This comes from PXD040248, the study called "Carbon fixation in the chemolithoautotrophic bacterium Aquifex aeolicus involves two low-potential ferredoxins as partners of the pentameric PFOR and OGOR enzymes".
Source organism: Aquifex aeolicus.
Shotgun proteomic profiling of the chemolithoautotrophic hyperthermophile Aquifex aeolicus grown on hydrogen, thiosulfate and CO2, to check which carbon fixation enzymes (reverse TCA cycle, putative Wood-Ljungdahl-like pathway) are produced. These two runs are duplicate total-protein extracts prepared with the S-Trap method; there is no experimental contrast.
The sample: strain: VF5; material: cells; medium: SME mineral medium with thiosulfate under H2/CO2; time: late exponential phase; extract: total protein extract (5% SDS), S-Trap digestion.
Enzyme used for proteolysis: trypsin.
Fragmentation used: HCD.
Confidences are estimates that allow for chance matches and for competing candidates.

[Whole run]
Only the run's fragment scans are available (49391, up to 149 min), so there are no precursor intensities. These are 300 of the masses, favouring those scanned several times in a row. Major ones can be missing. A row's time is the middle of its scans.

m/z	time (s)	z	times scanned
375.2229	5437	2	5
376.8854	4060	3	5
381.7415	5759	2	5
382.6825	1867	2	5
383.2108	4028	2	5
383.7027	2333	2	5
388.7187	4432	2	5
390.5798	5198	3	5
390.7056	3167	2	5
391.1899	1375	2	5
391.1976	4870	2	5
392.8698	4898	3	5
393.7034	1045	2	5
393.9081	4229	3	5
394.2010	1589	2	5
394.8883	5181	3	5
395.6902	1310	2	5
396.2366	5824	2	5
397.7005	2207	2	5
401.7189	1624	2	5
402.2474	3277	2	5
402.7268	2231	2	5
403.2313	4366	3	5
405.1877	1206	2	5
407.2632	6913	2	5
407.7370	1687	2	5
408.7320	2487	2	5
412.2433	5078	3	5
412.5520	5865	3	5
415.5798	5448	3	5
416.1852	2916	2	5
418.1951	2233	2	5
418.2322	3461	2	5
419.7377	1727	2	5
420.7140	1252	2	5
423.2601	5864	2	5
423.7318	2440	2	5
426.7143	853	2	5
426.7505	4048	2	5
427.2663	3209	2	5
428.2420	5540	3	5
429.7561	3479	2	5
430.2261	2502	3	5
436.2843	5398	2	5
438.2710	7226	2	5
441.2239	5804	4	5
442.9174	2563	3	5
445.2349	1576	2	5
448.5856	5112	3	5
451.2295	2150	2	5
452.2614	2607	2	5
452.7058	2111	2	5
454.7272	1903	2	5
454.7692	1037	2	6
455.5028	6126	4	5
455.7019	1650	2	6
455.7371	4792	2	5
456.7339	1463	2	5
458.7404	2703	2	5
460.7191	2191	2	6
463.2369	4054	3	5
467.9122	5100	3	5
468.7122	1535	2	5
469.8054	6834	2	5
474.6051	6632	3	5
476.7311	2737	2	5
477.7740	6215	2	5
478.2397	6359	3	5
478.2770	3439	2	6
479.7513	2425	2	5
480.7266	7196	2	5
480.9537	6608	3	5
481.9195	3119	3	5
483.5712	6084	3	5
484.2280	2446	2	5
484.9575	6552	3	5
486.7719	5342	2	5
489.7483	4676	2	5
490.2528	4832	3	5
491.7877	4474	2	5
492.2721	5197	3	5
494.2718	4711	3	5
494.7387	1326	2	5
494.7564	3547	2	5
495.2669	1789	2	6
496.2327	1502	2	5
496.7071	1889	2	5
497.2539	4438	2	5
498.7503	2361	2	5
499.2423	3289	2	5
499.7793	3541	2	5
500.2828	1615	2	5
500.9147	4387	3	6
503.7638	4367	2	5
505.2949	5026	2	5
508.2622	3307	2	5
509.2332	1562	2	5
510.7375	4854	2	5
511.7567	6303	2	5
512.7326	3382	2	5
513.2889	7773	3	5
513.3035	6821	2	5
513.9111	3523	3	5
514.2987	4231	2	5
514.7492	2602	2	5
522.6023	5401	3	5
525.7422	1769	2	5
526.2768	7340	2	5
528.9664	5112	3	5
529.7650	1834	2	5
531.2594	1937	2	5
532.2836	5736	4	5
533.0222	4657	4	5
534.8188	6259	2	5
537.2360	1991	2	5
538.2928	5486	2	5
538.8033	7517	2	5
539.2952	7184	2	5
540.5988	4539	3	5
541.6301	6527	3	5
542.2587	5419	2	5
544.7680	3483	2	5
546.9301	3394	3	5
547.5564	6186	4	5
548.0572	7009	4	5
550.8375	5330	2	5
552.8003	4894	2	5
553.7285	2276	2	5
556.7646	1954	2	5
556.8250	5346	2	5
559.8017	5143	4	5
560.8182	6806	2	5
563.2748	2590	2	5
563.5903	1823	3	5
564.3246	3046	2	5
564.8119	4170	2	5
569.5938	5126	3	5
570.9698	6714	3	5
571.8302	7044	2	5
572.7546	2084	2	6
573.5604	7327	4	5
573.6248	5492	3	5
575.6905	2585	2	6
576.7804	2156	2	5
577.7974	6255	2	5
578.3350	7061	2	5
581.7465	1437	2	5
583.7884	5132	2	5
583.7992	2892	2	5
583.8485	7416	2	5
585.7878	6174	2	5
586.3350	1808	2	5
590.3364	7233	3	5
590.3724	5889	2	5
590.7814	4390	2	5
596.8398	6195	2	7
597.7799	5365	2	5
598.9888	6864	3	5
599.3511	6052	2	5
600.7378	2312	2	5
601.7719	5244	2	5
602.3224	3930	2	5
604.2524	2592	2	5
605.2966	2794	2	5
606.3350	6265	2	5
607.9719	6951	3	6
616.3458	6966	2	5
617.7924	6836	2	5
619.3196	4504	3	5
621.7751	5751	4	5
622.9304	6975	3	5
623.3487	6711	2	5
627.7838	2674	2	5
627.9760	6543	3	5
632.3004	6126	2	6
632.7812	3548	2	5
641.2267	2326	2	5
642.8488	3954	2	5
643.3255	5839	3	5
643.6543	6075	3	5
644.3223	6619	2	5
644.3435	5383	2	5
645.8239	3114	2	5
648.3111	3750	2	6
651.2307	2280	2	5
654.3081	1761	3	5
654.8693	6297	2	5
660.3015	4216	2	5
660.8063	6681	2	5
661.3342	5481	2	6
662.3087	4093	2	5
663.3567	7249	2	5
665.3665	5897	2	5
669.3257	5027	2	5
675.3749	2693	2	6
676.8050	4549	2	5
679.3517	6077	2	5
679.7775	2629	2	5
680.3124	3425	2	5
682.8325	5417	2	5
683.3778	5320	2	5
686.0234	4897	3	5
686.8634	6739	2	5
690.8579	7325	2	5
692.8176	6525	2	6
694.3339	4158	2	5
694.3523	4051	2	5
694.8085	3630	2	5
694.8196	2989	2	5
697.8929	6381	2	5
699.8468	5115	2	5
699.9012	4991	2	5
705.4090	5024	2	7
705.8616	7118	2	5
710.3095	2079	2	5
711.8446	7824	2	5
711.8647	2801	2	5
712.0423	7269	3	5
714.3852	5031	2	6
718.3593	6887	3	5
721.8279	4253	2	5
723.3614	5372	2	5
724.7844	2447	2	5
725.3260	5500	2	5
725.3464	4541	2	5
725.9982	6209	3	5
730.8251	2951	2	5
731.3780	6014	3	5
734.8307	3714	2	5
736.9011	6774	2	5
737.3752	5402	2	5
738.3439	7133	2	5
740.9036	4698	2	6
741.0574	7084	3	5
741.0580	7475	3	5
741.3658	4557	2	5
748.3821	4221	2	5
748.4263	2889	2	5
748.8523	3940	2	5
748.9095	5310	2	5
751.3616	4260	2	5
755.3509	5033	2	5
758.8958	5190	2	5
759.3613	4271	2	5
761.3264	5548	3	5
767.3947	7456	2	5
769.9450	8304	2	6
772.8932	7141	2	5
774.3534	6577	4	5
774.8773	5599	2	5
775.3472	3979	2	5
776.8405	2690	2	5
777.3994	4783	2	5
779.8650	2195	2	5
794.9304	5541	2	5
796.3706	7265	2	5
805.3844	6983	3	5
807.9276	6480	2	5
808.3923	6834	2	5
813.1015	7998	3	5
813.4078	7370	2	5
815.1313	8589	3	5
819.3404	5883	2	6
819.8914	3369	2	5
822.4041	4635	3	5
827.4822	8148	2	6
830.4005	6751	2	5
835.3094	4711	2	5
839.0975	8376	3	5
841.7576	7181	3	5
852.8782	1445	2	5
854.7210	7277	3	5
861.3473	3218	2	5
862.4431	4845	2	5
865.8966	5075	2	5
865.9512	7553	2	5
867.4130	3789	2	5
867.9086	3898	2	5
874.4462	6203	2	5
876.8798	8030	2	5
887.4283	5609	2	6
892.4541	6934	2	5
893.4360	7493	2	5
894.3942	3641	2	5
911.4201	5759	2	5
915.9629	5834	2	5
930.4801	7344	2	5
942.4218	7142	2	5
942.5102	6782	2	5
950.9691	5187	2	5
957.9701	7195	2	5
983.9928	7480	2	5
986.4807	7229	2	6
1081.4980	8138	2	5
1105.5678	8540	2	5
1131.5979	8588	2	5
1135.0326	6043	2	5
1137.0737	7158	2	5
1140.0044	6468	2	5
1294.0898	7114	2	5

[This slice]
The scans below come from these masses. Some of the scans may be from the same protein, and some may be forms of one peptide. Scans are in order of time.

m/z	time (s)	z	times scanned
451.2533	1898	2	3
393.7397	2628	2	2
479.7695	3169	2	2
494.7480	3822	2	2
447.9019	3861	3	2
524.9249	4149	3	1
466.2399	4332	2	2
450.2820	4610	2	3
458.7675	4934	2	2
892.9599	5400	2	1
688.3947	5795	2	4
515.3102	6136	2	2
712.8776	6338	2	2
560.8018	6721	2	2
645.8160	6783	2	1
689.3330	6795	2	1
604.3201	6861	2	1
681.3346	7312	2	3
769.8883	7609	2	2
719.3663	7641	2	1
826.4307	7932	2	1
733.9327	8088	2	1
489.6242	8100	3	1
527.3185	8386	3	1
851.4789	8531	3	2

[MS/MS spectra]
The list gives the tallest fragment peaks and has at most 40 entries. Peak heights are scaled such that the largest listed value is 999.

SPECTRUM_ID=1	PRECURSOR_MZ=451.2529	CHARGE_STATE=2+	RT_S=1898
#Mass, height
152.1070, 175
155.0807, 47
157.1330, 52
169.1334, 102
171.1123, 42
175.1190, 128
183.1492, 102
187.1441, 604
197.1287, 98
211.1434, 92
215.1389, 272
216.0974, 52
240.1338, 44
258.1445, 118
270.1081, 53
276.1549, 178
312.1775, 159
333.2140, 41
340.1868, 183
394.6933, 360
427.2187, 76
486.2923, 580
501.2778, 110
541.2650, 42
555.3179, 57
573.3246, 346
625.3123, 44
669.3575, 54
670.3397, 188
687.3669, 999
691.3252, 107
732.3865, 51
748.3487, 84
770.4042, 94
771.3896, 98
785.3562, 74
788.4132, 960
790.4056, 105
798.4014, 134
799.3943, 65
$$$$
Top hit: LTNSPIEK (99%)
From: Ribose-phosphate pyrophosphokinase (prs, O67556)
Marked peaks:
687.3669	y6
788.4132	y7
187.1441	a2
486.2923	y4
573.3246	y5
215.1389	b2
670.3397	y6-NH3
340.1868	int. PIE
276.1549	y2
258.1445	y2-H2O
183.1492	int. PI-CO
771.3896	y7-NH3
197.1287	b2-H2O
770.4042	y7-H2O
211.1434	int. PI
427.2187	int. SPIE
555.3179	y5-H2O
669.3575	y6-H2O
216.0974	int. TN

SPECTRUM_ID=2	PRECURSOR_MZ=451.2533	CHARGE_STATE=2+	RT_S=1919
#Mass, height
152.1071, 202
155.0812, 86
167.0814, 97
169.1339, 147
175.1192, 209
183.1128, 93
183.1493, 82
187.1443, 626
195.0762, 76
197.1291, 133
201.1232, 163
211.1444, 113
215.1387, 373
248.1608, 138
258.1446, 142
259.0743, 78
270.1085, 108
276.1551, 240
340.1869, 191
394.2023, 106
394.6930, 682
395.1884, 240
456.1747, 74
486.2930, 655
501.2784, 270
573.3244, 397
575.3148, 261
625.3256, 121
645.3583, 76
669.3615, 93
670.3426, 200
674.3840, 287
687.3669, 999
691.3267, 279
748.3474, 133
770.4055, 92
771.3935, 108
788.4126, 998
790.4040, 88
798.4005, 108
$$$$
The same precursor as scan 1 and at about the same time. Shared peaks include scan 1's b2, y2, y4, y5, y6 and y7.
Top hit: LTNSPIEK (99%)
From: Ribose-phosphate pyrophosphokinase (prs, O67556)
Marked peaks:
687.3669	y6
788.4126	y7
486.2930	y4
187.1443	a2
573.3244	y5
215.1387	b2
276.1551	y2
670.3426	y6-NH3
340.1869	int. PIE
258.1446	y2-H2O
197.1291	b2-H2O
211.1444	int. PI
771.3935	y7-NH3
669.3615	y6-H2O
770.4055	y7-H2O
183.1493	int. PI-CO

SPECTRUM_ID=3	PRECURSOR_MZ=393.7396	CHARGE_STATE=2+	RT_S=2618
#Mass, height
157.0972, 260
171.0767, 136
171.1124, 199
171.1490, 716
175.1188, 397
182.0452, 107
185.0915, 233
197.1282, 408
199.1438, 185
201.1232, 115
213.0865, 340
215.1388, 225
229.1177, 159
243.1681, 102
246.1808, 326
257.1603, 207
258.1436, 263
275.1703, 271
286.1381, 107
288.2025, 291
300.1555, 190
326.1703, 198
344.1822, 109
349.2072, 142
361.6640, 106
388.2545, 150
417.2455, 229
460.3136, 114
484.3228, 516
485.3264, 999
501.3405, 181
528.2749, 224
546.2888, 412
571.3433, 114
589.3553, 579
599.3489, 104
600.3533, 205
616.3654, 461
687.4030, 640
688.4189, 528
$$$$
Top hit: VADLIQK (99%)
From: Ribose-phosphate pyrophosphokinase (prs, O67556)
Marked peaks:
687.4030	y6
616.3654	y5
275.1703	y2
258.1436	a3
257.1603	y2-H2O
171.1124	b2
300.1555	int. ADL
501.3405	y4
388.2545	y3
286.1381	b3

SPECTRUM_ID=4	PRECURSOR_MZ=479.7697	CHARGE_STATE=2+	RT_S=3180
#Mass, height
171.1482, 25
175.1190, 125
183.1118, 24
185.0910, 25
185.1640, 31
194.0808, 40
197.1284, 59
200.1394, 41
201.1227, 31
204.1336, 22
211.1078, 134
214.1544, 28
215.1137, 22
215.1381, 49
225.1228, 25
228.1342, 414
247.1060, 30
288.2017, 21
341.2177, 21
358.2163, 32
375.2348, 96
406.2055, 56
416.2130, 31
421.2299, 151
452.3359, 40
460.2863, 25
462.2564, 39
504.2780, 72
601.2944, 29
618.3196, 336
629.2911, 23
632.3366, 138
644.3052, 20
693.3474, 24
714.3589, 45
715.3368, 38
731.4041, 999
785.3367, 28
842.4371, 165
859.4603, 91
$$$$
Top hit: VQINESIR (99%)
From: Ribose-phosphate pyrophosphokinase (prs, O67556)
Marked peaks:
731.4041	y6
228.1342	b2
618.3196	y5
842.4371	y7-NH3
421.2299	y7-H2O++
211.1078	b2-NH3
175.1190	y1
375.2348	y3
859.4603	y7
504.2780	y4
200.1394	a2
201.1227	int. SI
601.2944	y5-NH3
183.1118	int. SI-H2O
341.2177	b3
288.2017	y2

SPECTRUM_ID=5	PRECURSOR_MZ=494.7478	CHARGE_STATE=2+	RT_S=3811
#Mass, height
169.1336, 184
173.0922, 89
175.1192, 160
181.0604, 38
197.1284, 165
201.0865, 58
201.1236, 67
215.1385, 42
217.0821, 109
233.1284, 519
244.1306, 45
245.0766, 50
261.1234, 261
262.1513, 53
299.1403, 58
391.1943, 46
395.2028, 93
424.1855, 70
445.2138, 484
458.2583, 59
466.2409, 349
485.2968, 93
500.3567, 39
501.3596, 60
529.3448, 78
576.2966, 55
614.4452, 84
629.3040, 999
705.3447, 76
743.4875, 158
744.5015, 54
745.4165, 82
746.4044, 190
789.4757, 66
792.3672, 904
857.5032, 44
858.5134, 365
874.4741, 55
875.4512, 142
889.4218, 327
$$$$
Top hit: VPYYAYGR (99%)
From: Ribose-phosphate pyrophosphokinase (prs, O67556)
Marked peaks:
629.3040	y5
792.3672	y6
233.1284	int. PY-CO
445.2138	y7++
466.2409	y4
889.4218	y7
261.1234	int. PY
169.1336	a2
197.1284	b2
175.1192	y1
395.2028	y3
424.1855	int. PYY

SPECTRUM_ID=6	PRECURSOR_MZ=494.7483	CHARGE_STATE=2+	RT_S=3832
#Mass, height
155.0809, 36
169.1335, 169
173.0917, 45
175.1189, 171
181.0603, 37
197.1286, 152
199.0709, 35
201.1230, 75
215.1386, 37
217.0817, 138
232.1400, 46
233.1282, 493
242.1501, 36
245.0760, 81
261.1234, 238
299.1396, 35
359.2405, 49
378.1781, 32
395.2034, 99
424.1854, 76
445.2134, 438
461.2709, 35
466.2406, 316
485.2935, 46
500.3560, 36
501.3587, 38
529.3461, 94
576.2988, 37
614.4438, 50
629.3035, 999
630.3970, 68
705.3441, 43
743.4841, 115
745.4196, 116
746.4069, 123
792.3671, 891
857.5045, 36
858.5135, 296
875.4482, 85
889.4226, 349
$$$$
Same precursor as scan 5 and at about the same time. The peaks in common include scan 5's b2, y1, y3, y4, y5, y6, y7 and y7++.
Top hit: VPYYAYGR (99%)
From: Ribose-phosphate pyrophosphokinase (prs, O67556)
Marked peaks:
629.3035	y5
792.3671	y6
233.1282	int. PY-CO
445.2134	y7++
889.4226	y7
466.2406	y4
261.1234	int. PY
175.1189	y1
169.1335	a2
197.1286	b2
395.2034	y3
424.1854	int. PYY
232.1400	y2
378.1781	y3-NH3

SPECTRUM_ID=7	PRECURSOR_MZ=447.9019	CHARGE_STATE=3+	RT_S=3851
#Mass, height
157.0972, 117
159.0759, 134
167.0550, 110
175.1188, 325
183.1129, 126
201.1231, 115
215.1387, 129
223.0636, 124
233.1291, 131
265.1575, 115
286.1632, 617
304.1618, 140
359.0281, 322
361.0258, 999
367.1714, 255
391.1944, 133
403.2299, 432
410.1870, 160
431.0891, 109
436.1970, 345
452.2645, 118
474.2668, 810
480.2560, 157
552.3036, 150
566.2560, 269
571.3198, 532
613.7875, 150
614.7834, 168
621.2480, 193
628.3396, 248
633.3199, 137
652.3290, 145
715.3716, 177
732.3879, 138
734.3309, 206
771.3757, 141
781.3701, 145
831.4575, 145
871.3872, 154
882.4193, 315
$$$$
Top hit: ATHGIFSGPAVER (99%)
From: Ribose-phosphate pyrophosphokinase (prs, O67556)
Marked peaks:
474.2668	y4
286.1632	y5++
571.3198	y5
403.2299	y3
175.1188	y1
367.1714	b4
628.3396	y6
715.3716	y7
480.2560	b5
771.3757	b8
304.1618	y2
452.2645	a5

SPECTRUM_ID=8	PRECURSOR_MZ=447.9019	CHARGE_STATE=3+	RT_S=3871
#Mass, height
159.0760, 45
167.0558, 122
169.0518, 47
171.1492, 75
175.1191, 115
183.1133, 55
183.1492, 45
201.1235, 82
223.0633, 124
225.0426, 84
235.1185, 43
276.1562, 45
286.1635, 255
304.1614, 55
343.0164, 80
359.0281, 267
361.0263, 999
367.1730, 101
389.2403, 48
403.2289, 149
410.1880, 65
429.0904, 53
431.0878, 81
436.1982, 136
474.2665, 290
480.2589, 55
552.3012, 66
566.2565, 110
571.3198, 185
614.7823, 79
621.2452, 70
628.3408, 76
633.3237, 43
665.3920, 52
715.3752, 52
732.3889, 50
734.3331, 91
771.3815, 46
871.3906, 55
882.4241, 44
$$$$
Same precursor as scan 7 and at about the same time. Shared peaks include scan 7's y1, y2, y3, y4, y5, y5++, y6 and y7.
Top hit: ATHGIFSGPAVER (99%)
From: Ribose-phosphate pyrophosphokinase (prs, O67556)
Marked peaks:
474.2665	y4
286.1635	y5++
571.3198	y5
403.2289	y3
175.1191	y1
367.1730	b4
628.3408	y6
304.1614	y2
480.2589	b5
715.3752	y7
771.3815	b8

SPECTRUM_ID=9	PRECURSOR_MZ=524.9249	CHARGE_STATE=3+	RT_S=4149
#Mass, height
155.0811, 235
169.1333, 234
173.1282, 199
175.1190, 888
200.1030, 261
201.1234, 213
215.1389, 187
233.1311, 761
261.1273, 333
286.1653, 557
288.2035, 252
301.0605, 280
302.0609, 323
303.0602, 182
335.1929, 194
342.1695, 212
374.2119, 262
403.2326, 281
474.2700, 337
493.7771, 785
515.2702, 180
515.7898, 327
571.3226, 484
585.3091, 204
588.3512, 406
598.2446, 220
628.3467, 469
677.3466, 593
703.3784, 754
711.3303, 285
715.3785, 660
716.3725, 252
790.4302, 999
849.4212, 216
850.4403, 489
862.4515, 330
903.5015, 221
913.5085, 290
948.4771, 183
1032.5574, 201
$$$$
Relative to scan 7, the neutral mass is about 231.07 Da heavier. Shared peaks include scan 7's y1, y3, y4, y5, y5++, y6 and y7. Shifted by that mass: scan 7's b4 to 598.2446 (b6 here), b5 to 711.3303 (b7 here).
Top hit: AC[Carbamidomethyl]ATHGIFSGPAVER (99%)
From: Ribose-phosphate pyrophosphokinase (prs, O67556)
Marked peaks:
175.1190	y1
715.3785	y7
286.1653	y5++
571.3226	y5
628.3467	y6
474.2700	y4
862.4515	y8
711.3303	b7
403.2326	y3
598.2446	b6
585.3091	y11++
1032.5574	y10

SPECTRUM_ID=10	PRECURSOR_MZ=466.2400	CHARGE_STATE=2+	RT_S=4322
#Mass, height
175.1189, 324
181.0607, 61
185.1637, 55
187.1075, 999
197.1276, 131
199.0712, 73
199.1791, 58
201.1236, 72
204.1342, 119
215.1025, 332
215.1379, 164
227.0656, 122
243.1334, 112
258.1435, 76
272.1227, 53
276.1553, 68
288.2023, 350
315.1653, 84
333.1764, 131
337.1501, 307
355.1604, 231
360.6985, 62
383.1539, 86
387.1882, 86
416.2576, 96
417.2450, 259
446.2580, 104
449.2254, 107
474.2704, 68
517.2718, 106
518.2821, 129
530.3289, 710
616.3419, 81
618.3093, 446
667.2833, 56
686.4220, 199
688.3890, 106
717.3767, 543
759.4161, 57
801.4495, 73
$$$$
Top hit: DVVGDIEGK (99%)
From: Ribose-phosphate pyrophosphokinase (prs, O67556)
Marked peaks:
187.1075	a2
717.3767	y7
618.3093	y6
215.1025	b2
333.1764	y3
204.1342	y2
446.2580	y4
315.1653	y3-H2O
272.1227	int. VGD

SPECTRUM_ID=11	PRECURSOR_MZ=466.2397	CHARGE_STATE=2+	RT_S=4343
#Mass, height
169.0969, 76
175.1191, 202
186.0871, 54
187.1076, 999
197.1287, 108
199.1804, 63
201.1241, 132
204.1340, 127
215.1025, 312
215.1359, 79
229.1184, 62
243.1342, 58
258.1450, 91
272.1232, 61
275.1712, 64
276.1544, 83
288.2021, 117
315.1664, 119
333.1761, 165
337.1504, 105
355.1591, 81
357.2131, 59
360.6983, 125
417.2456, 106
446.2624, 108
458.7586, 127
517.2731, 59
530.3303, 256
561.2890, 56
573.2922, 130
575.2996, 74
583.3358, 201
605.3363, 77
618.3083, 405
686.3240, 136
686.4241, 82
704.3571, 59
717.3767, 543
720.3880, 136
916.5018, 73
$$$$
The same precursor as scan 10 and at about the same time. Shared peaks include scan 10's b2, y2, y3, y4, y6 and y7.
Top hit: DVVGDIEGK (99%)
From: Ribose-phosphate pyrophosphokinase (prs, O67556)
Marked peaks:
187.1076	a2
717.3767	y7
618.3083	y6
215.1025	b2
333.1761	y3
201.1241	int. DI-CO
204.1340	y2
315.1664	y3-H2O
446.2624	y4
229.1184	int. DI
272.1232	int. VGD
243.1342	int. IE
561.2890	y5

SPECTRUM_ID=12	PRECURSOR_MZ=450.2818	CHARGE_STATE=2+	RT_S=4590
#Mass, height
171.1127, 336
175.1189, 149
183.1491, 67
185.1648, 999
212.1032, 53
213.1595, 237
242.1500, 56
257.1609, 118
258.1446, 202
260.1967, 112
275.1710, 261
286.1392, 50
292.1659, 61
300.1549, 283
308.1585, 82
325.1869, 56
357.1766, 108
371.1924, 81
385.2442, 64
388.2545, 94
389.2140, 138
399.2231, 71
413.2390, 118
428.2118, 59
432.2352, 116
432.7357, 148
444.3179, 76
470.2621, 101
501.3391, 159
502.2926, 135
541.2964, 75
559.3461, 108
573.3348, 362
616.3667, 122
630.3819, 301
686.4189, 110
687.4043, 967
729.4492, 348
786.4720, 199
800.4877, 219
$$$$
Compared with scan 3, this peptide measures about 113.08 Da heavier. The peaks in common include that scan's y2, y3, y4, y5 and y6. Shifted by that mass: that scan's b3 to 399.2231 (b4 here).
Top hit: LVADLIQK (99%)
From: Ribose-phosphate pyrophosphokinase (prs, O67556)
Marked peaks:
185.1648	a2
687.4043	y6
171.1127	int. VA
300.1549	int. ADL
275.1710	y2
213.1595	b2
258.1446	y2-NH3
786.4720	y7
501.3391	y4
616.3667	y5
257.1609	y2-H2O
413.2390	int. ADLI
470.2621	int. DLIQ
388.2545	y3
399.2231	b4
242.1500	int. IQ
286.1392	int. VAD

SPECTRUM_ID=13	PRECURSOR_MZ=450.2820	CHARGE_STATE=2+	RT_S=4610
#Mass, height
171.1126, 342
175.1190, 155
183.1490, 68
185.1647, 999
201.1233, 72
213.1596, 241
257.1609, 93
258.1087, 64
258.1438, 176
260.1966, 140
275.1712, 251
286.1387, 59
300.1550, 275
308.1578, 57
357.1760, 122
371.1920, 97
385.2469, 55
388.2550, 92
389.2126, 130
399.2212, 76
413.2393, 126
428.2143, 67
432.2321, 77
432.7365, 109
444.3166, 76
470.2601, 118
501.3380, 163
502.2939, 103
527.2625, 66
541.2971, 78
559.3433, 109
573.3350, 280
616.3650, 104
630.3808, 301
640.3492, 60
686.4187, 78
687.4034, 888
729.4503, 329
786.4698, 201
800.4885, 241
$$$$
The same precursor as scan 12 and at about the same time. The peaks in common include that scan's b2, b4, y2, y3, y4, y5, y6 and y7.
Top hit: LVADLIQK (99%)
From: Ribose-phosphate pyrophosphokinase (prs, O67556)
Marked peaks:
185.1647	a2
687.4034	y6
171.1126	int. VA
300.1550	int. ADL
275.1712	y2
213.1596	b2
786.4698	y7
258.1438	y2-NH3
501.3380	y4
413.2393	int. ADLI
470.2601	int. DLIQ
616.3650	y5
257.1609	y2-H2O
388.2550	y3
399.2212	b4
286.1387	int. VAD

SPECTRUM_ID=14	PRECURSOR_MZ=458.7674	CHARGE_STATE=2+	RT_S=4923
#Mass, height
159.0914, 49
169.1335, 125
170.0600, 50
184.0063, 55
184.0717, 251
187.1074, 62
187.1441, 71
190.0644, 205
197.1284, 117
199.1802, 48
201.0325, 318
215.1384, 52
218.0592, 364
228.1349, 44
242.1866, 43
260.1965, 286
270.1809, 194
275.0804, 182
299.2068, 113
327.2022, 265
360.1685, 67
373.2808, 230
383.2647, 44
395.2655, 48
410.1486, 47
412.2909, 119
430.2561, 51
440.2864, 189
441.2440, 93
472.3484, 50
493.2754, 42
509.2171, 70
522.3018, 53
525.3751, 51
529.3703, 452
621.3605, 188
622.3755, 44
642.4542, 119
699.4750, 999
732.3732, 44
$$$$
Top hit: GC[Carbamidomethyl]GIGVILK (99%)
From: Ribose-phosphate pyrophosphokinase (prs, O67556)
Marked peaks:
699.4750	y7
529.3703	y5
218.0592	b2
260.1965	y2
327.2022	int. GIGV
373.2808	y3
190.0644	a2
270.1809	int. IGV
275.0804	b3
642.4542	y6
430.2561	y8++
472.3484	y4
228.1349	int. GIG
383.2647	int. IGVI
242.1866	y2-H2O

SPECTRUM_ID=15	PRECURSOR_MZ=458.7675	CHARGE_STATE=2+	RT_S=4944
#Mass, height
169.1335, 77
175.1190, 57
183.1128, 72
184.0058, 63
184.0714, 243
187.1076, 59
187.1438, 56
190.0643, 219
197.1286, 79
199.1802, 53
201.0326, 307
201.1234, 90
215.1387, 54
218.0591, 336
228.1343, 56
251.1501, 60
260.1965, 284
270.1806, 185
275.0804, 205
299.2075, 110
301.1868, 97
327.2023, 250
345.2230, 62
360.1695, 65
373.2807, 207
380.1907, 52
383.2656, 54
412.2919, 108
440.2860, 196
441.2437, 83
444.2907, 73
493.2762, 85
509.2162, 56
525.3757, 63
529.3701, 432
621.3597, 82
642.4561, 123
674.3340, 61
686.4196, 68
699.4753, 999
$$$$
Same precursor as scan 14 and at about the same time. Shared peaks include scan 14's b2, b3, y2, y3, y5, y6 and y7.
Top hit: GC[Carbamidomethyl]GIGVILK (99%)
From: Ribose-phosphate pyrophosphokinase (prs, O67556)
Marked peaks:
699.4753	y7
529.3701	y5
218.0591	b2
260.1965	y2
327.2023	int. GIGV
190.0643	a2
373.2807	y3
275.0804	b3
270.1806	int. IGV
642.4561	y6
228.1343	int. GIG
383.2656	int. IGVI

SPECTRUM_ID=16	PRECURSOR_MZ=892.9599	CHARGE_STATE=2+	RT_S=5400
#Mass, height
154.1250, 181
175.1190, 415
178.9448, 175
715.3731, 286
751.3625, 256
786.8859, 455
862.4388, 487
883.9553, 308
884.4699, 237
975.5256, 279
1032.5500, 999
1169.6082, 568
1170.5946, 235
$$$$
Compared with scan 9, this peptide measures about 212.15 Da heavier. The peaks in common include scan 9's y1, y7, y8 and y10.
Top hit: VIAC[Carbamidomethyl]ATHGIFSGPAVER (99%)
From: Ribose-phosphate pyrophosphokinase (prs, O67556)
Marked peaks:
1032.5500	y10
1169.6082	y11
862.4388	y8
786.8859	y15++
175.1190	y1
883.9553	prec-H2O++
715.3731	y7
975.5256	y9
751.3625	y14++

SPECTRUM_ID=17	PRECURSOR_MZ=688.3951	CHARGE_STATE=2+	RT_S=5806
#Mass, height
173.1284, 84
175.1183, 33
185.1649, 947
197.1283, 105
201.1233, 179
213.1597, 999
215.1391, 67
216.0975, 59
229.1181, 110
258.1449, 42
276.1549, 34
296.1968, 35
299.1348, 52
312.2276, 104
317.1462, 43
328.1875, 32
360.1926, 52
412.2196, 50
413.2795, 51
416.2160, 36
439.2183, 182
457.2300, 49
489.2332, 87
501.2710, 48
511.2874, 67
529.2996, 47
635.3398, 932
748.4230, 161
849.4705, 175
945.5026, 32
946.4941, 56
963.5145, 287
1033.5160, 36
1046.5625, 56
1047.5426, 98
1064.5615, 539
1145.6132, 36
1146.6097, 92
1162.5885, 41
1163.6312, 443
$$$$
Top hit: VIVTNTLPVYEK (99%)
From: Ribose-phosphate pyrophosphokinase (prs, O67556)
Marked peaks:
213.1597	b2
185.1649	a2
635.3398	y5
1064.5615	y9
1163.6312	y10
963.5145	y8
439.2183	y3
201.1233	int. VT
849.4705	y7
748.4230	y6
197.1283	int. PV
312.2276	b3
1047.5426	y9-NH3
1146.6097	y10-NH3
489.2332	int. PVYE
173.1284	int. VT-CO
215.1391	int. TL
216.0975	int. TN
946.4941	y8-NH3
360.1926	int. PVY
299.1348	int. TNT-H2O
413.2795	b4
317.1462	int. TNT
258.1449	y2-H2O
1145.6132	y10-H2O
416.2160	int. VTNT
276.1549	y2
945.5026	y8-H2O

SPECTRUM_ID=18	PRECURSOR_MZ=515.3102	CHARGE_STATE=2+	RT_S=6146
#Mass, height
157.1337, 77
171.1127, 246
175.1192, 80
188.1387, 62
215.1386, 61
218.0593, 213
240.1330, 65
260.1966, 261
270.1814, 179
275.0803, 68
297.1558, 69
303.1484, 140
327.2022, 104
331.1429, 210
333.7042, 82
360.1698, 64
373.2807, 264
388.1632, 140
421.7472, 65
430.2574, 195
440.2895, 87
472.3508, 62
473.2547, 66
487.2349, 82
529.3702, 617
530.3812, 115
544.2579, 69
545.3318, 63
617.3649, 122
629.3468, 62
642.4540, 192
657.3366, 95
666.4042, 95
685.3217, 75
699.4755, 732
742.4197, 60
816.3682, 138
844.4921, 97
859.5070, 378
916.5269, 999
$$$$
Relative to scan 15, this peptide measures about 113.09 Da heavier. The peaks in common include that scan's y2, y3, y5, y6 and y7. Shifted by that mass: scan 15's b2 to 331.1429 (b3 here), b3 to 388.1632 (b4 here).
Top hit: LGC[Carbamidomethyl]GIGVILK (99%)
From: Ribose-phosphate pyrophosphokinase (prs, O67556)
Marked peaks:
916.5269	y9
699.4755	y7
529.3702	y5
859.5070	y8
373.2807	y3
260.1966	y2
171.1127	b2
218.0593	int. GC[Carbamidomethyl]
331.1429	b3
430.2574	y8++
642.4540	y6
270.1814	int. IGV
303.1484	a3
388.1632	b4
327.2022	int. GIGV
657.3366	b7
275.0803	int. GC[Carbamidomethyl]G
421.7472	y8-NH3++
360.1698	a4
629.3468	a7
472.3508	y4

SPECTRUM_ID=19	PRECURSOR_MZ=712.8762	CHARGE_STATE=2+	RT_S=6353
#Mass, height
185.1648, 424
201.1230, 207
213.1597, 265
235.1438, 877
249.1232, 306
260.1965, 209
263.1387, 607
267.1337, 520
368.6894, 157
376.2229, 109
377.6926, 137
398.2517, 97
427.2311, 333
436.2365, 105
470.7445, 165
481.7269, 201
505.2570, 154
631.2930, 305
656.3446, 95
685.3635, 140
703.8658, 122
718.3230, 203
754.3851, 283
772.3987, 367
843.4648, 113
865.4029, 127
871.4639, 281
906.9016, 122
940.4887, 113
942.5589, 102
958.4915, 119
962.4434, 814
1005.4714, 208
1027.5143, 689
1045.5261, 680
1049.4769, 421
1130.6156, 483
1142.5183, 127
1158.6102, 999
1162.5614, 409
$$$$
Top hit: RIQEGTSVSSLFT (90%)
From: Ribose-phosphate pyrophosphokinase (prs, O67556)
Marked peaks:
1158.6102	b11
1045.5261	b10
267.1337	y2
1130.6156	a11
772.3987	b7
427.2311	b8-H2O++
249.1232	y2-H2O
754.3851	b7-H2O
871.4639	b8
201.1230	int. SL
470.7445	b9-H2O++
685.3635	b6
377.6926	b7-H2O++
703.8658	prec-H2O++
958.4915	b9
940.4887	b9-H2O
843.4648	a8
436.2365	b8++
398.2517	b3
Apparently also in the isolation window: YVLSPFSPEEEK, charge 2, m/z 712.85; its peaks: b2 263.1387, b3 376.2229, y5 631.2930, y6 718.3230, y8 962.4434, y9 1049.4769, y10 1162.5614

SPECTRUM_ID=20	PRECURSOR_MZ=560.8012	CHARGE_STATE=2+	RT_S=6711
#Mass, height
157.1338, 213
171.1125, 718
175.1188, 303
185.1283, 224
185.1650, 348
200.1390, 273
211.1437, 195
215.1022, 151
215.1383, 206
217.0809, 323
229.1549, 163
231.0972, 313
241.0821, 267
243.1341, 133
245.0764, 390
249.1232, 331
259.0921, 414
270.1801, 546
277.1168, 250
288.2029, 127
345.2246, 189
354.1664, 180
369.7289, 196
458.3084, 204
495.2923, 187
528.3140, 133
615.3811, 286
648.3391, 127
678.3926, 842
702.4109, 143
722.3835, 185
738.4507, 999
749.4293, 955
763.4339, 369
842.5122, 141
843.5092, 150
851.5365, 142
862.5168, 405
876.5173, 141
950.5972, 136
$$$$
Top hit: EEIAGYLGLR (99%)
From: Ribose-phosphate pyrophosphokinase (prs, O67556)
Marked peaks:
749.4293	y7
678.3926	y6
259.0921	b2
862.5168	y8
231.0972	a2
175.1188	y1
241.0821	b2-H2O
458.3084	y4
345.2246	y3
354.1664	b3-H2O
288.2029	y2

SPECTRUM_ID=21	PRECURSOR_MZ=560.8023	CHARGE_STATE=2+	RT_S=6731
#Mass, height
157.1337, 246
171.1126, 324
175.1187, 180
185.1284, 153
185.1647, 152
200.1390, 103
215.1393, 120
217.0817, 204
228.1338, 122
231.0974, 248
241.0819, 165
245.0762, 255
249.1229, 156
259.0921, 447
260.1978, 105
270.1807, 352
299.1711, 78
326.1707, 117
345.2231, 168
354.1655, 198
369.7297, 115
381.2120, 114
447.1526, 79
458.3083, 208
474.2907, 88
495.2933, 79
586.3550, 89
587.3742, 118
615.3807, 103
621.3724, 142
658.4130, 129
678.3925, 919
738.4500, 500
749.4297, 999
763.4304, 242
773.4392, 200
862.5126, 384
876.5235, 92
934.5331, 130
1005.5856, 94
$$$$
The same precursor as scan 20 and at about the same time. Recurring here: scan 20's b2, y1, y3, y4, y6, y7 and y8.
Top hit: EEIAGYLGLR (99%)
From: Ribose-phosphate pyrophosphokinase (prs, O67556)
Marked peaks:
749.4297	y7
678.3925	y6
259.0921	b2
862.5126	y8
171.1126	int. LG
231.0974	a2
157.1337	int. IA-CO
458.3083	y4
354.1655	b3-H2O
175.1187	y1
345.2231	y3
241.0819	b2-H2O
185.1284	int. IA
621.3724	y5

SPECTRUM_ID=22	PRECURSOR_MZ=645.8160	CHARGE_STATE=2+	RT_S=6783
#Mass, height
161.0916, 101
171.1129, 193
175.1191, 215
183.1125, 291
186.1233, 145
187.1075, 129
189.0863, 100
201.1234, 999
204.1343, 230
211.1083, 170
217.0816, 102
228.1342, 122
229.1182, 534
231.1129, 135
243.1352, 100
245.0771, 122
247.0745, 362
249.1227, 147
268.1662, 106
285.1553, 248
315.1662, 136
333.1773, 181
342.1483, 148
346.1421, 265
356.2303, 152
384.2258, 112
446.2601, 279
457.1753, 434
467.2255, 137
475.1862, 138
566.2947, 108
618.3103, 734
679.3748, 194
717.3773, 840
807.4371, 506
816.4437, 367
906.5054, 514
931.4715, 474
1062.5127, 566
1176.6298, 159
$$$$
Against scan 10, the neutral mass is about 359.15 Da heavier. The peaks in common include that scan's y2, y3, y4, y6 and y7.
Top hit: EVMDVVGDIEGK (99%)
From: Ribose-phosphate pyrophosphokinase (prs, O67556)
Marked peaks:
201.1234	a2
717.3773	y7
618.3103	y6
1062.5127	y10
229.1182	b2
931.4715	y9
457.1753	b4-H2O
816.4437	y8
247.0745	int. MD
446.2601	y4
346.1421	int. VMD
204.1343	y2
333.1773	y3
211.1083	b2-H2O
342.1483	b3-H2O
186.1233	y2-H2O
475.1862	b4
315.1662	y3-H2O
187.1075	y2-NH3
243.1352	int. IE

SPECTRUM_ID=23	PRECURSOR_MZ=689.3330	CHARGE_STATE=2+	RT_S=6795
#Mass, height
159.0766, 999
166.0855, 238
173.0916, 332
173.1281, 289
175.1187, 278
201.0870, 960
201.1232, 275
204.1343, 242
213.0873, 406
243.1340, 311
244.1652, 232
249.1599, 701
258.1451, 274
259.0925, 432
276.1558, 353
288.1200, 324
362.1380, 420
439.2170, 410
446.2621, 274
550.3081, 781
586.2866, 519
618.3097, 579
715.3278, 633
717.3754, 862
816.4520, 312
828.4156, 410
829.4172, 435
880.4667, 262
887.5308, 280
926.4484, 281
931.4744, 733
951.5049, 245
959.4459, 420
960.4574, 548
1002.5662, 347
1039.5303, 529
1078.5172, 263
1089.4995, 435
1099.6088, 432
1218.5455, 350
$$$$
Compared with scan 22, this peptide measures about 87.03 Da heavier. The peaks in common include that scan's y2, y4, y6, y7, y8 and y9.
Top hit: AEVM[Oxidation]DVVGDIEGK (99%)
From: Ribose-phosphate pyrophosphokinase (prs, O67556)
Marked peaks:
201.0870	b2
717.3754	y7
931.4744	y9
618.3097	y6
362.1380	int. VM[Oxidation]D
173.0916	a2
816.4520	y8
446.2621	y4
1078.5172	y10
204.1343	y2
Apparently also in the isolation window: SAEEMIEFYEK, charge 2, m/z 688.31; its peaks: b2 159.0766, y2 276.1558, b3 288.1200, y3 439.2170, y4 586.2866, y5 715.3278, y6 828.4156

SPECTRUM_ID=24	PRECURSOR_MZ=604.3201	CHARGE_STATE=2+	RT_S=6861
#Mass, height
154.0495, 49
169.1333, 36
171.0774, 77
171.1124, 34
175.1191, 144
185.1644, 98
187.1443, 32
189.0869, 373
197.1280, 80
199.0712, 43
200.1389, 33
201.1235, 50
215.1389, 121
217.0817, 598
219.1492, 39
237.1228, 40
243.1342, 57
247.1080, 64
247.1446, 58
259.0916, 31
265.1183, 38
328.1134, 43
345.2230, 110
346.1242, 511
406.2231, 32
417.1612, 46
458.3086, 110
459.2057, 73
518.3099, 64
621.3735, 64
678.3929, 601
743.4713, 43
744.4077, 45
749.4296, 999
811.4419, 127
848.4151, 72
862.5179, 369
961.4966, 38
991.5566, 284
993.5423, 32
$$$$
Compared with scan 21, the neutral mass is about 87.04 Da heavier. Shared peaks include that scan's y1, y3, y4, y5, y6, y7 and y8. Shifted by that mass: that scan's b2 to 346.1242 (b3 here).
Top hit: SEEIAGYLGLR (99%)
From: Ribose-phosphate pyrophosphokinase (prs, O67556)
Marked peaks:
749.4296	y7
678.3929	y6
217.0817	b2
346.1242	b3
189.0869	a2
862.5179	y8
991.5566	y9
175.1191	y1
215.1389	int. EI-CO
458.3086	y4
345.2230	y3
459.2057	b4
621.3735	y5
243.1342	int. EI
328.1134	b3-H2O
199.0712	b2-H2O
171.1124	int. LG
259.0916	int. EE

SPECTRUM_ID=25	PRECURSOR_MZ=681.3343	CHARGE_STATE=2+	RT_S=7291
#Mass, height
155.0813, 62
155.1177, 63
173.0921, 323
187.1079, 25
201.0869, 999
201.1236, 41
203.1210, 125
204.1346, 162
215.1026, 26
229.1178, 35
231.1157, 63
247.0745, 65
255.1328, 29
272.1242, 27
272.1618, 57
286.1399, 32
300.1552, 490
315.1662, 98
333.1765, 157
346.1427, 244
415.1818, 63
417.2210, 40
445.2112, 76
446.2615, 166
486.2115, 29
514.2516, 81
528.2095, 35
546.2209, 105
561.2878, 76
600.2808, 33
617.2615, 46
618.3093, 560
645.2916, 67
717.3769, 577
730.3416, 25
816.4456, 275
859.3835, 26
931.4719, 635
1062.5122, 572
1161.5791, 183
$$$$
Relative to scan 23, this peptide measures about 16.00 Da lighter. Recurring here: that scan's b2, y2, y4, y6, y7, y8 and y9. Moved by the same mass: that scan's y10 to 1062.5122.
Top hit: AEVMDVVGDIEGK (99%)
From: Ribose-phosphate pyrophosphokinase (prs, O67556)
Marked peaks:
201.0869	b2
931.4719	y9
717.3769	y7
1062.5122	y10
618.3093	y6
300.1552	b3
173.0921	a2
816.4456	y8
346.1427	int. VMD
1161.5791	y11
446.2615	y4
204.1346	y2
333.1765	y3
203.1210	int. VM-CO
546.2209	b5
315.1662	y3-H2O
445.2112	int. VMDV
561.2878	y5
645.2916	b6
247.0745	int. MD
231.1157	int. VM
415.1818	int. GDIE
272.1618	a3
201.1236	int. EV-CO
528.2095	b5-H2O
229.1178	int. EV
286.1399	int. GDI
272.1242	int. VGD
215.1026	int. DV
187.1079	y2-NH3

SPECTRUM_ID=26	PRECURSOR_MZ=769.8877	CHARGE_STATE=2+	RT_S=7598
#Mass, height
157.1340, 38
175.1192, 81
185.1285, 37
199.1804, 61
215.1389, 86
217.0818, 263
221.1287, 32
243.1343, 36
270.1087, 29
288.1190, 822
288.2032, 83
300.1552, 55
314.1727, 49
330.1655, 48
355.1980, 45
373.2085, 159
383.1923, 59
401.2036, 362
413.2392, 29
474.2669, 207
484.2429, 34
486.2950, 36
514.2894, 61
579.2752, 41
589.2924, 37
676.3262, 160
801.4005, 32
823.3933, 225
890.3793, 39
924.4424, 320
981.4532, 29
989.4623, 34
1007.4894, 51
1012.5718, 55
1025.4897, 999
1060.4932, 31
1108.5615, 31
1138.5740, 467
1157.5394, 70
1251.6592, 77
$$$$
Top hit: TDALITTFSDGEIR (99%)
From: Ribose-phosphate pyrophosphokinase (prs, O67556)
Marked peaks:
1025.4897	y9
288.1190	b3
1138.5740	y10
401.2036	b4
924.4424	y8
217.0818	b2
823.3933	y7
474.2669	y4
676.3262	y6
373.2085	a4
215.1389	int. IT
288.2032	y2
175.1192	y1
1251.6592	y11
514.2894	b5
383.1923	b4-H2O
300.1552	int. DAL
157.1340	int. AL-CO
589.2924	y5
185.1285	int. AL
486.2950	a5
243.1343	int. EI
270.1087	b3-H2O
413.2392	int. DALI

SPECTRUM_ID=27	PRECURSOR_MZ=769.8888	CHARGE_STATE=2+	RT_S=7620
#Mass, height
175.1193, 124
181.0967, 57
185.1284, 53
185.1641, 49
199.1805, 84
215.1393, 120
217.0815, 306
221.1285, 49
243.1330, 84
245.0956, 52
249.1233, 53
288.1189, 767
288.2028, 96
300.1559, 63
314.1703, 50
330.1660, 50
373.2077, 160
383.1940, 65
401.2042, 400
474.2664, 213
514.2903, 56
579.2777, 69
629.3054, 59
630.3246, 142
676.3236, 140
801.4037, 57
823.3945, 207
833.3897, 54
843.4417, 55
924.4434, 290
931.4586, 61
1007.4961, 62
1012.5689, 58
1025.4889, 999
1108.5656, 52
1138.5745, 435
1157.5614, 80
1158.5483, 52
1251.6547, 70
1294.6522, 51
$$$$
Same precursor as scan 26 and at about the same time. The peaks in common include that scan's y2, y4, y6, y7, y8, y9, y10 and y11.
Top hit: TDALITTFSDGEIR (99%)
From: Ribose-phosphate pyrophosphokinase (prs, O67556)
Marked peaks:
1025.4889	y9
288.1189	b3
1138.5745	y10
401.2042	b4
217.0815	b2
924.4434	y8
474.2664	y4
823.3945	y7
373.2077	a4
676.3236	y6
175.1193	y1
215.1393	int. IT
288.2028	y2
243.1330	int. EI
1251.6547	y11
383.1940	b4-H2O
300.1559	int. DAL
514.2903	b5
185.1284	int. AL
249.1233	int. TF
221.1285	int. TF-CO

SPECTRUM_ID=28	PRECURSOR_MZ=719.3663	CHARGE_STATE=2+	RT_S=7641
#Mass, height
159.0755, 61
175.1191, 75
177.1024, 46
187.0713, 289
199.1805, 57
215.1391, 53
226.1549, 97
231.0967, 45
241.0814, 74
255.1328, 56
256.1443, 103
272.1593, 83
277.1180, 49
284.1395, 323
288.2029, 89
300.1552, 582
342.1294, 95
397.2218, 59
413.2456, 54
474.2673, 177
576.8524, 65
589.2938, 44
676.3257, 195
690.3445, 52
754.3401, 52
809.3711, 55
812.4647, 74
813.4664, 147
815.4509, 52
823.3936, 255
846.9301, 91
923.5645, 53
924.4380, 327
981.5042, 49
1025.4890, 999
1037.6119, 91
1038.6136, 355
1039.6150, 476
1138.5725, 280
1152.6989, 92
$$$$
Against scan 26, this peptide measures about 101.04 Da lighter. Recurring here: that scan's y2, y4, y5, y6, y7, y8, y9 and y10. Moved by the same mass: that scan's b3 to 187.0713 (b2 here), b4 to 300.1552 (b3 here).
Top hit: DALITTFSDGEIR (99%)
From: Ribose-phosphate pyrophosphokinase (prs, O67556)
Marked peaks:
1025.4890	y9
300.1552	b3
924.4380	y8
187.0713	b2
1138.5725	y10
823.3936	y7
676.3257	y6
474.2673	y4
288.2029	y2
272.1593	a3
175.1191	y1
159.0755	a2
215.1391	int. IT
589.2938	y5

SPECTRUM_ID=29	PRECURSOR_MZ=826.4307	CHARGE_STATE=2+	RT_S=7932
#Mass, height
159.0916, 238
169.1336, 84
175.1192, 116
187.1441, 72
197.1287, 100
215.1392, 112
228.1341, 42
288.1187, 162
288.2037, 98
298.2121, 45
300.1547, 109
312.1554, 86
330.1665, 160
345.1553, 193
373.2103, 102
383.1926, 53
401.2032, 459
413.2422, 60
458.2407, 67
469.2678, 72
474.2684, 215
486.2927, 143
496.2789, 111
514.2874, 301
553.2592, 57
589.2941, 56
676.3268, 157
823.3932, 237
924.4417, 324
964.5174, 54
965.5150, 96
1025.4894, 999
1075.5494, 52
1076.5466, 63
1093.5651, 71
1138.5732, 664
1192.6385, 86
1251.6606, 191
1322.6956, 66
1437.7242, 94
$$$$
Compared with scan 27, the neutral mass is about 113.08 Da heavier. Recurring here: scan 27's y2, y4, y6, y7, y8, y9, y10 and y11. Shifted by that mass: scan 27's b2 to 330.1665 (b3 here), b3 to 401.2032 (b4 here), b4 to 514.2874 (b5 here).
Top hit: LTDALITTFSDGEIR (99%)
From: Ribose-phosphate pyrophosphokinase (prs, O67556)
Marked peaks:
1025.4894	y9
1138.5732	y10
401.2032	b4
924.4417	y8
514.2874	b5
823.3932	y7
474.2684	y4
1251.6606	y11
288.1187	int. TDA
330.1665	b3
676.3268	y6
486.2927	a5
175.1192	y1
215.1392	b2
496.2789	b5-H2O
300.1547	int. DAL
373.2103	a4
197.1287	b2-H2O
288.2037	y2
1437.7242	y13
312.1554	b3-H2O
187.1441	a2
1322.6956	y12
413.2422	int. DALI
589.2941	y5
383.1926	b4-H2O
298.2121	int. ALI

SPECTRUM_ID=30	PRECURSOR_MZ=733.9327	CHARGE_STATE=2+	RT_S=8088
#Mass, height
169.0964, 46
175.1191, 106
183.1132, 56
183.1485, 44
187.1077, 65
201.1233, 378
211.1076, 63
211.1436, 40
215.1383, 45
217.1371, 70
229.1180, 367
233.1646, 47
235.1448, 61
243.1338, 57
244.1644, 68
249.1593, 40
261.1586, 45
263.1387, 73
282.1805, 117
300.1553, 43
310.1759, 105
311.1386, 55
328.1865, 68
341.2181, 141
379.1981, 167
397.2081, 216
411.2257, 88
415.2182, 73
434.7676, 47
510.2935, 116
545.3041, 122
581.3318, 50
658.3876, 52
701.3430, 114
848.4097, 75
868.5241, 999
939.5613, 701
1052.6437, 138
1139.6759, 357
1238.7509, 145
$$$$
Top hit: EVVSIAPLIGEAIR (99%)
From: Ribose-phosphate pyrophosphokinase (prs, O67556)
Marked peaks:
868.5241	y8
939.5613	y9
201.1233	a2
229.1180	b2
1139.6759	y11
397.2081	b4-H2O
1238.7509	y12
1052.6437	y10
545.3041	y5
282.1805	int. IAP
510.2935	b5-H2O
175.1191	y1
310.1759	b3-H2O
415.2182	b4
328.1865	b3
187.1077	int. VS
211.1076	b2-H2O
658.3876	y6
581.3318	b6-H2O
434.7676	y8++
169.0964	int. AP
183.1485	int. PL-CO
300.1553	int. IGE
211.1436	int. PL

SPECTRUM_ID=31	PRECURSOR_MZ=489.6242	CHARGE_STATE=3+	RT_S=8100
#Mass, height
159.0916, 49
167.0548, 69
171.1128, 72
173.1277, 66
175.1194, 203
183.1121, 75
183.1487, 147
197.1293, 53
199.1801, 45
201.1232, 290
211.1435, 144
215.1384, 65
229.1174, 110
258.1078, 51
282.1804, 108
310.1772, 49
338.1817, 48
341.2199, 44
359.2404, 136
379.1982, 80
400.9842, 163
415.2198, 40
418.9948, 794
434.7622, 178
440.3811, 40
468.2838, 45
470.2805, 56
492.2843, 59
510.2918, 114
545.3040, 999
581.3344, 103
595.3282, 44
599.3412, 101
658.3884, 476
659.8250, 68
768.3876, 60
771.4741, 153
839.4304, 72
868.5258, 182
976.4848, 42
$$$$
Same neutral mass as scan 30, at another charge and at about the same time. Shared peaks include scan 30's b2, b4, y1, y5, y6, y8 and y8++.
Top hit: EVVSIAPLIGEAIR (99%)
From: Ribose-phosphate pyrophosphokinase (prs, O67556)
Marked peaks:
545.3040	y5
658.3884	y6
201.1232	a2
175.1194	y1
868.5258	y8
434.7622	y8++
771.4741	y7
183.1487	int. PL-CO
211.1435	int. PL
359.2404	y3
510.2918	b5-H2O
229.1174	b2
282.1804	int. IAP
581.3344	b6-H2O
599.3412	b6
171.1128	int. IG
470.2805	y9++
258.1078	int. GEA
310.1772	b3-H2O
415.2198	b4

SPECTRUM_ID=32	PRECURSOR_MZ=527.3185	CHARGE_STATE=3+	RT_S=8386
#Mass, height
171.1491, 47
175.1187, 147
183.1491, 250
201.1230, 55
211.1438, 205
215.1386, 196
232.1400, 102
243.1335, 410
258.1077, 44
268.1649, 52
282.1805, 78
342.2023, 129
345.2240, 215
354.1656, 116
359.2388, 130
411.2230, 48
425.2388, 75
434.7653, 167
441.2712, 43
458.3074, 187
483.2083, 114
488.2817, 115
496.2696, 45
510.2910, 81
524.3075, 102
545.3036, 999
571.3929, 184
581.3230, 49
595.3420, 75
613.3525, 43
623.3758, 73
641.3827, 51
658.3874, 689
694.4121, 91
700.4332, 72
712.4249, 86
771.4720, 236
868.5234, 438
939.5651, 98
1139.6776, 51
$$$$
Relative to scan 30, this peptide measures about 113.08 Da heavier. Recurring here: that scan's y1, y5, y6, y8, y8++, y9 and y11. Shifted by that mass: scan 30's b2 to 342.2023 (b3 here), b3 to 441.2712 (b4 here).
Top hit: LEVVSIAPLIGEAIR (99%)
From: Ribose-phosphate pyrophosphokinase (prs, O67556)
Marked peaks:
545.3036	y5
658.3874	y6
868.5234	y8
243.1335	b2
183.1491	int. PL-CO
771.4720	y7
211.1438	int. PL
215.1386	a2
434.7653	y8++
175.1187	y1
359.2388	y3
342.2023	b3
488.2817	y4
939.5651	y9
694.4121	b7-H2O
712.4249	b7
510.2910	b5-H2O
282.1805	int. IAP
623.3758	b6-H2O
201.1230	int. SI
641.3827	b6
1139.6776	y11
258.1077	int. GEA
441.2712	b4

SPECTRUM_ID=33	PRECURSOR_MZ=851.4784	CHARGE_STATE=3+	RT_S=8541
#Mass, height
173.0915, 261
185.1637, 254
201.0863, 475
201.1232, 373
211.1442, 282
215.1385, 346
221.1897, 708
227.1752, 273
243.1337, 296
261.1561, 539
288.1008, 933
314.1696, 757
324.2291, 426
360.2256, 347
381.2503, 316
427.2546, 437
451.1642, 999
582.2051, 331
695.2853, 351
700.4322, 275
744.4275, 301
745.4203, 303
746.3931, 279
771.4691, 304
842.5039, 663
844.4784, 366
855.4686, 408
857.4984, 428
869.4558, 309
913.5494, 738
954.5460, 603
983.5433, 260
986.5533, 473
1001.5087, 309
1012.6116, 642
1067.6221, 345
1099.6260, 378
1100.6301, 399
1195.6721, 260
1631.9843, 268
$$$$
Top hit: EAIIVDDIIDTAGTLVAAANLLVNK (90%)
From: Ribose-phosphate pyrophosphokinase (prs, O67556)
Marked peaks:
314.1696	b3
913.5494	y9
842.5039	y8
1012.6116	y10
261.1561	y2
201.0863	b2
427.2546	b4
360.2256	y3
869.4558	b8
771.4691	y7
700.4322	y6
173.0915	a2

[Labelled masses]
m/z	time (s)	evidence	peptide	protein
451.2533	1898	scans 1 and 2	LTNSPIEK	prs
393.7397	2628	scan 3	VADLIQK	prs
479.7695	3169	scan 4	VQINESIR	prs
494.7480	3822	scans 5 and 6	VPYYAYGR	prs
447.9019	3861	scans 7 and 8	ATHGIFSGPAVER	prs
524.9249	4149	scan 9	AC[Carbamidomethyl]ATHGIFSGPAVER	prs
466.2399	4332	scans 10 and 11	DVVGDIEGK	prs
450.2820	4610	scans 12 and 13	LVADLIQK	prs
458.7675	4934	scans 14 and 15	GC[Carbamidomethyl]GIGVILK	prs
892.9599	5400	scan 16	VIAC[Carbamidomethyl]ATHGIFSGPAVER	prs
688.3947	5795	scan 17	VIVTNTLPVYEK	prs
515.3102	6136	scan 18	LGC[Carbamidomethyl]GIGVILK	prs
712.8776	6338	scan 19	RIQEGTSVSSLFT	prs
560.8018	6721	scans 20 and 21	EEIAGYLGLR	prs
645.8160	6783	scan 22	EVMDVVGDIEGK	prs
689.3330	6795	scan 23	AEVM[Oxidation]DVVGDIEGK	prs
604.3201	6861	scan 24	SEEIAGYLGLR	prs
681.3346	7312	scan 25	AEVMDVVGDIEGK	prs
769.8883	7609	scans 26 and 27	TDALITTFSDGEIR	prs
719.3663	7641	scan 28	DALITTFSDGEIR	prs
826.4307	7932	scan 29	LTDALITTFSDGEIR	prs
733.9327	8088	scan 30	EVVSIAPLIGEAIR	prs
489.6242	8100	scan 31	EVVSIAPLIGEAIR	prs
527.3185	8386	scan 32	LEVVSIAPLIGEAIR	prs
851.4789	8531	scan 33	EAIIVDDIIDTAGTLVAAANLLVNK	prs

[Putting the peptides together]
- Scans 1, 2, 3, 4, 5, 6, 7, 8, 9, 10, 11, 12, 13, 14, 15, 16, 17, 18, 19, 20, 21, 22, 23, 24, 25, 26, 27, 28, 29, 30, 31, 32 and 33: 23 peptides of Ribose-phosphate pyrophosphokinase (prs, O67556). These scans cover residues 16-49, 89-96, 111-118, 184-193, 201-238, 243-279 and 284-311 of its 311 residues.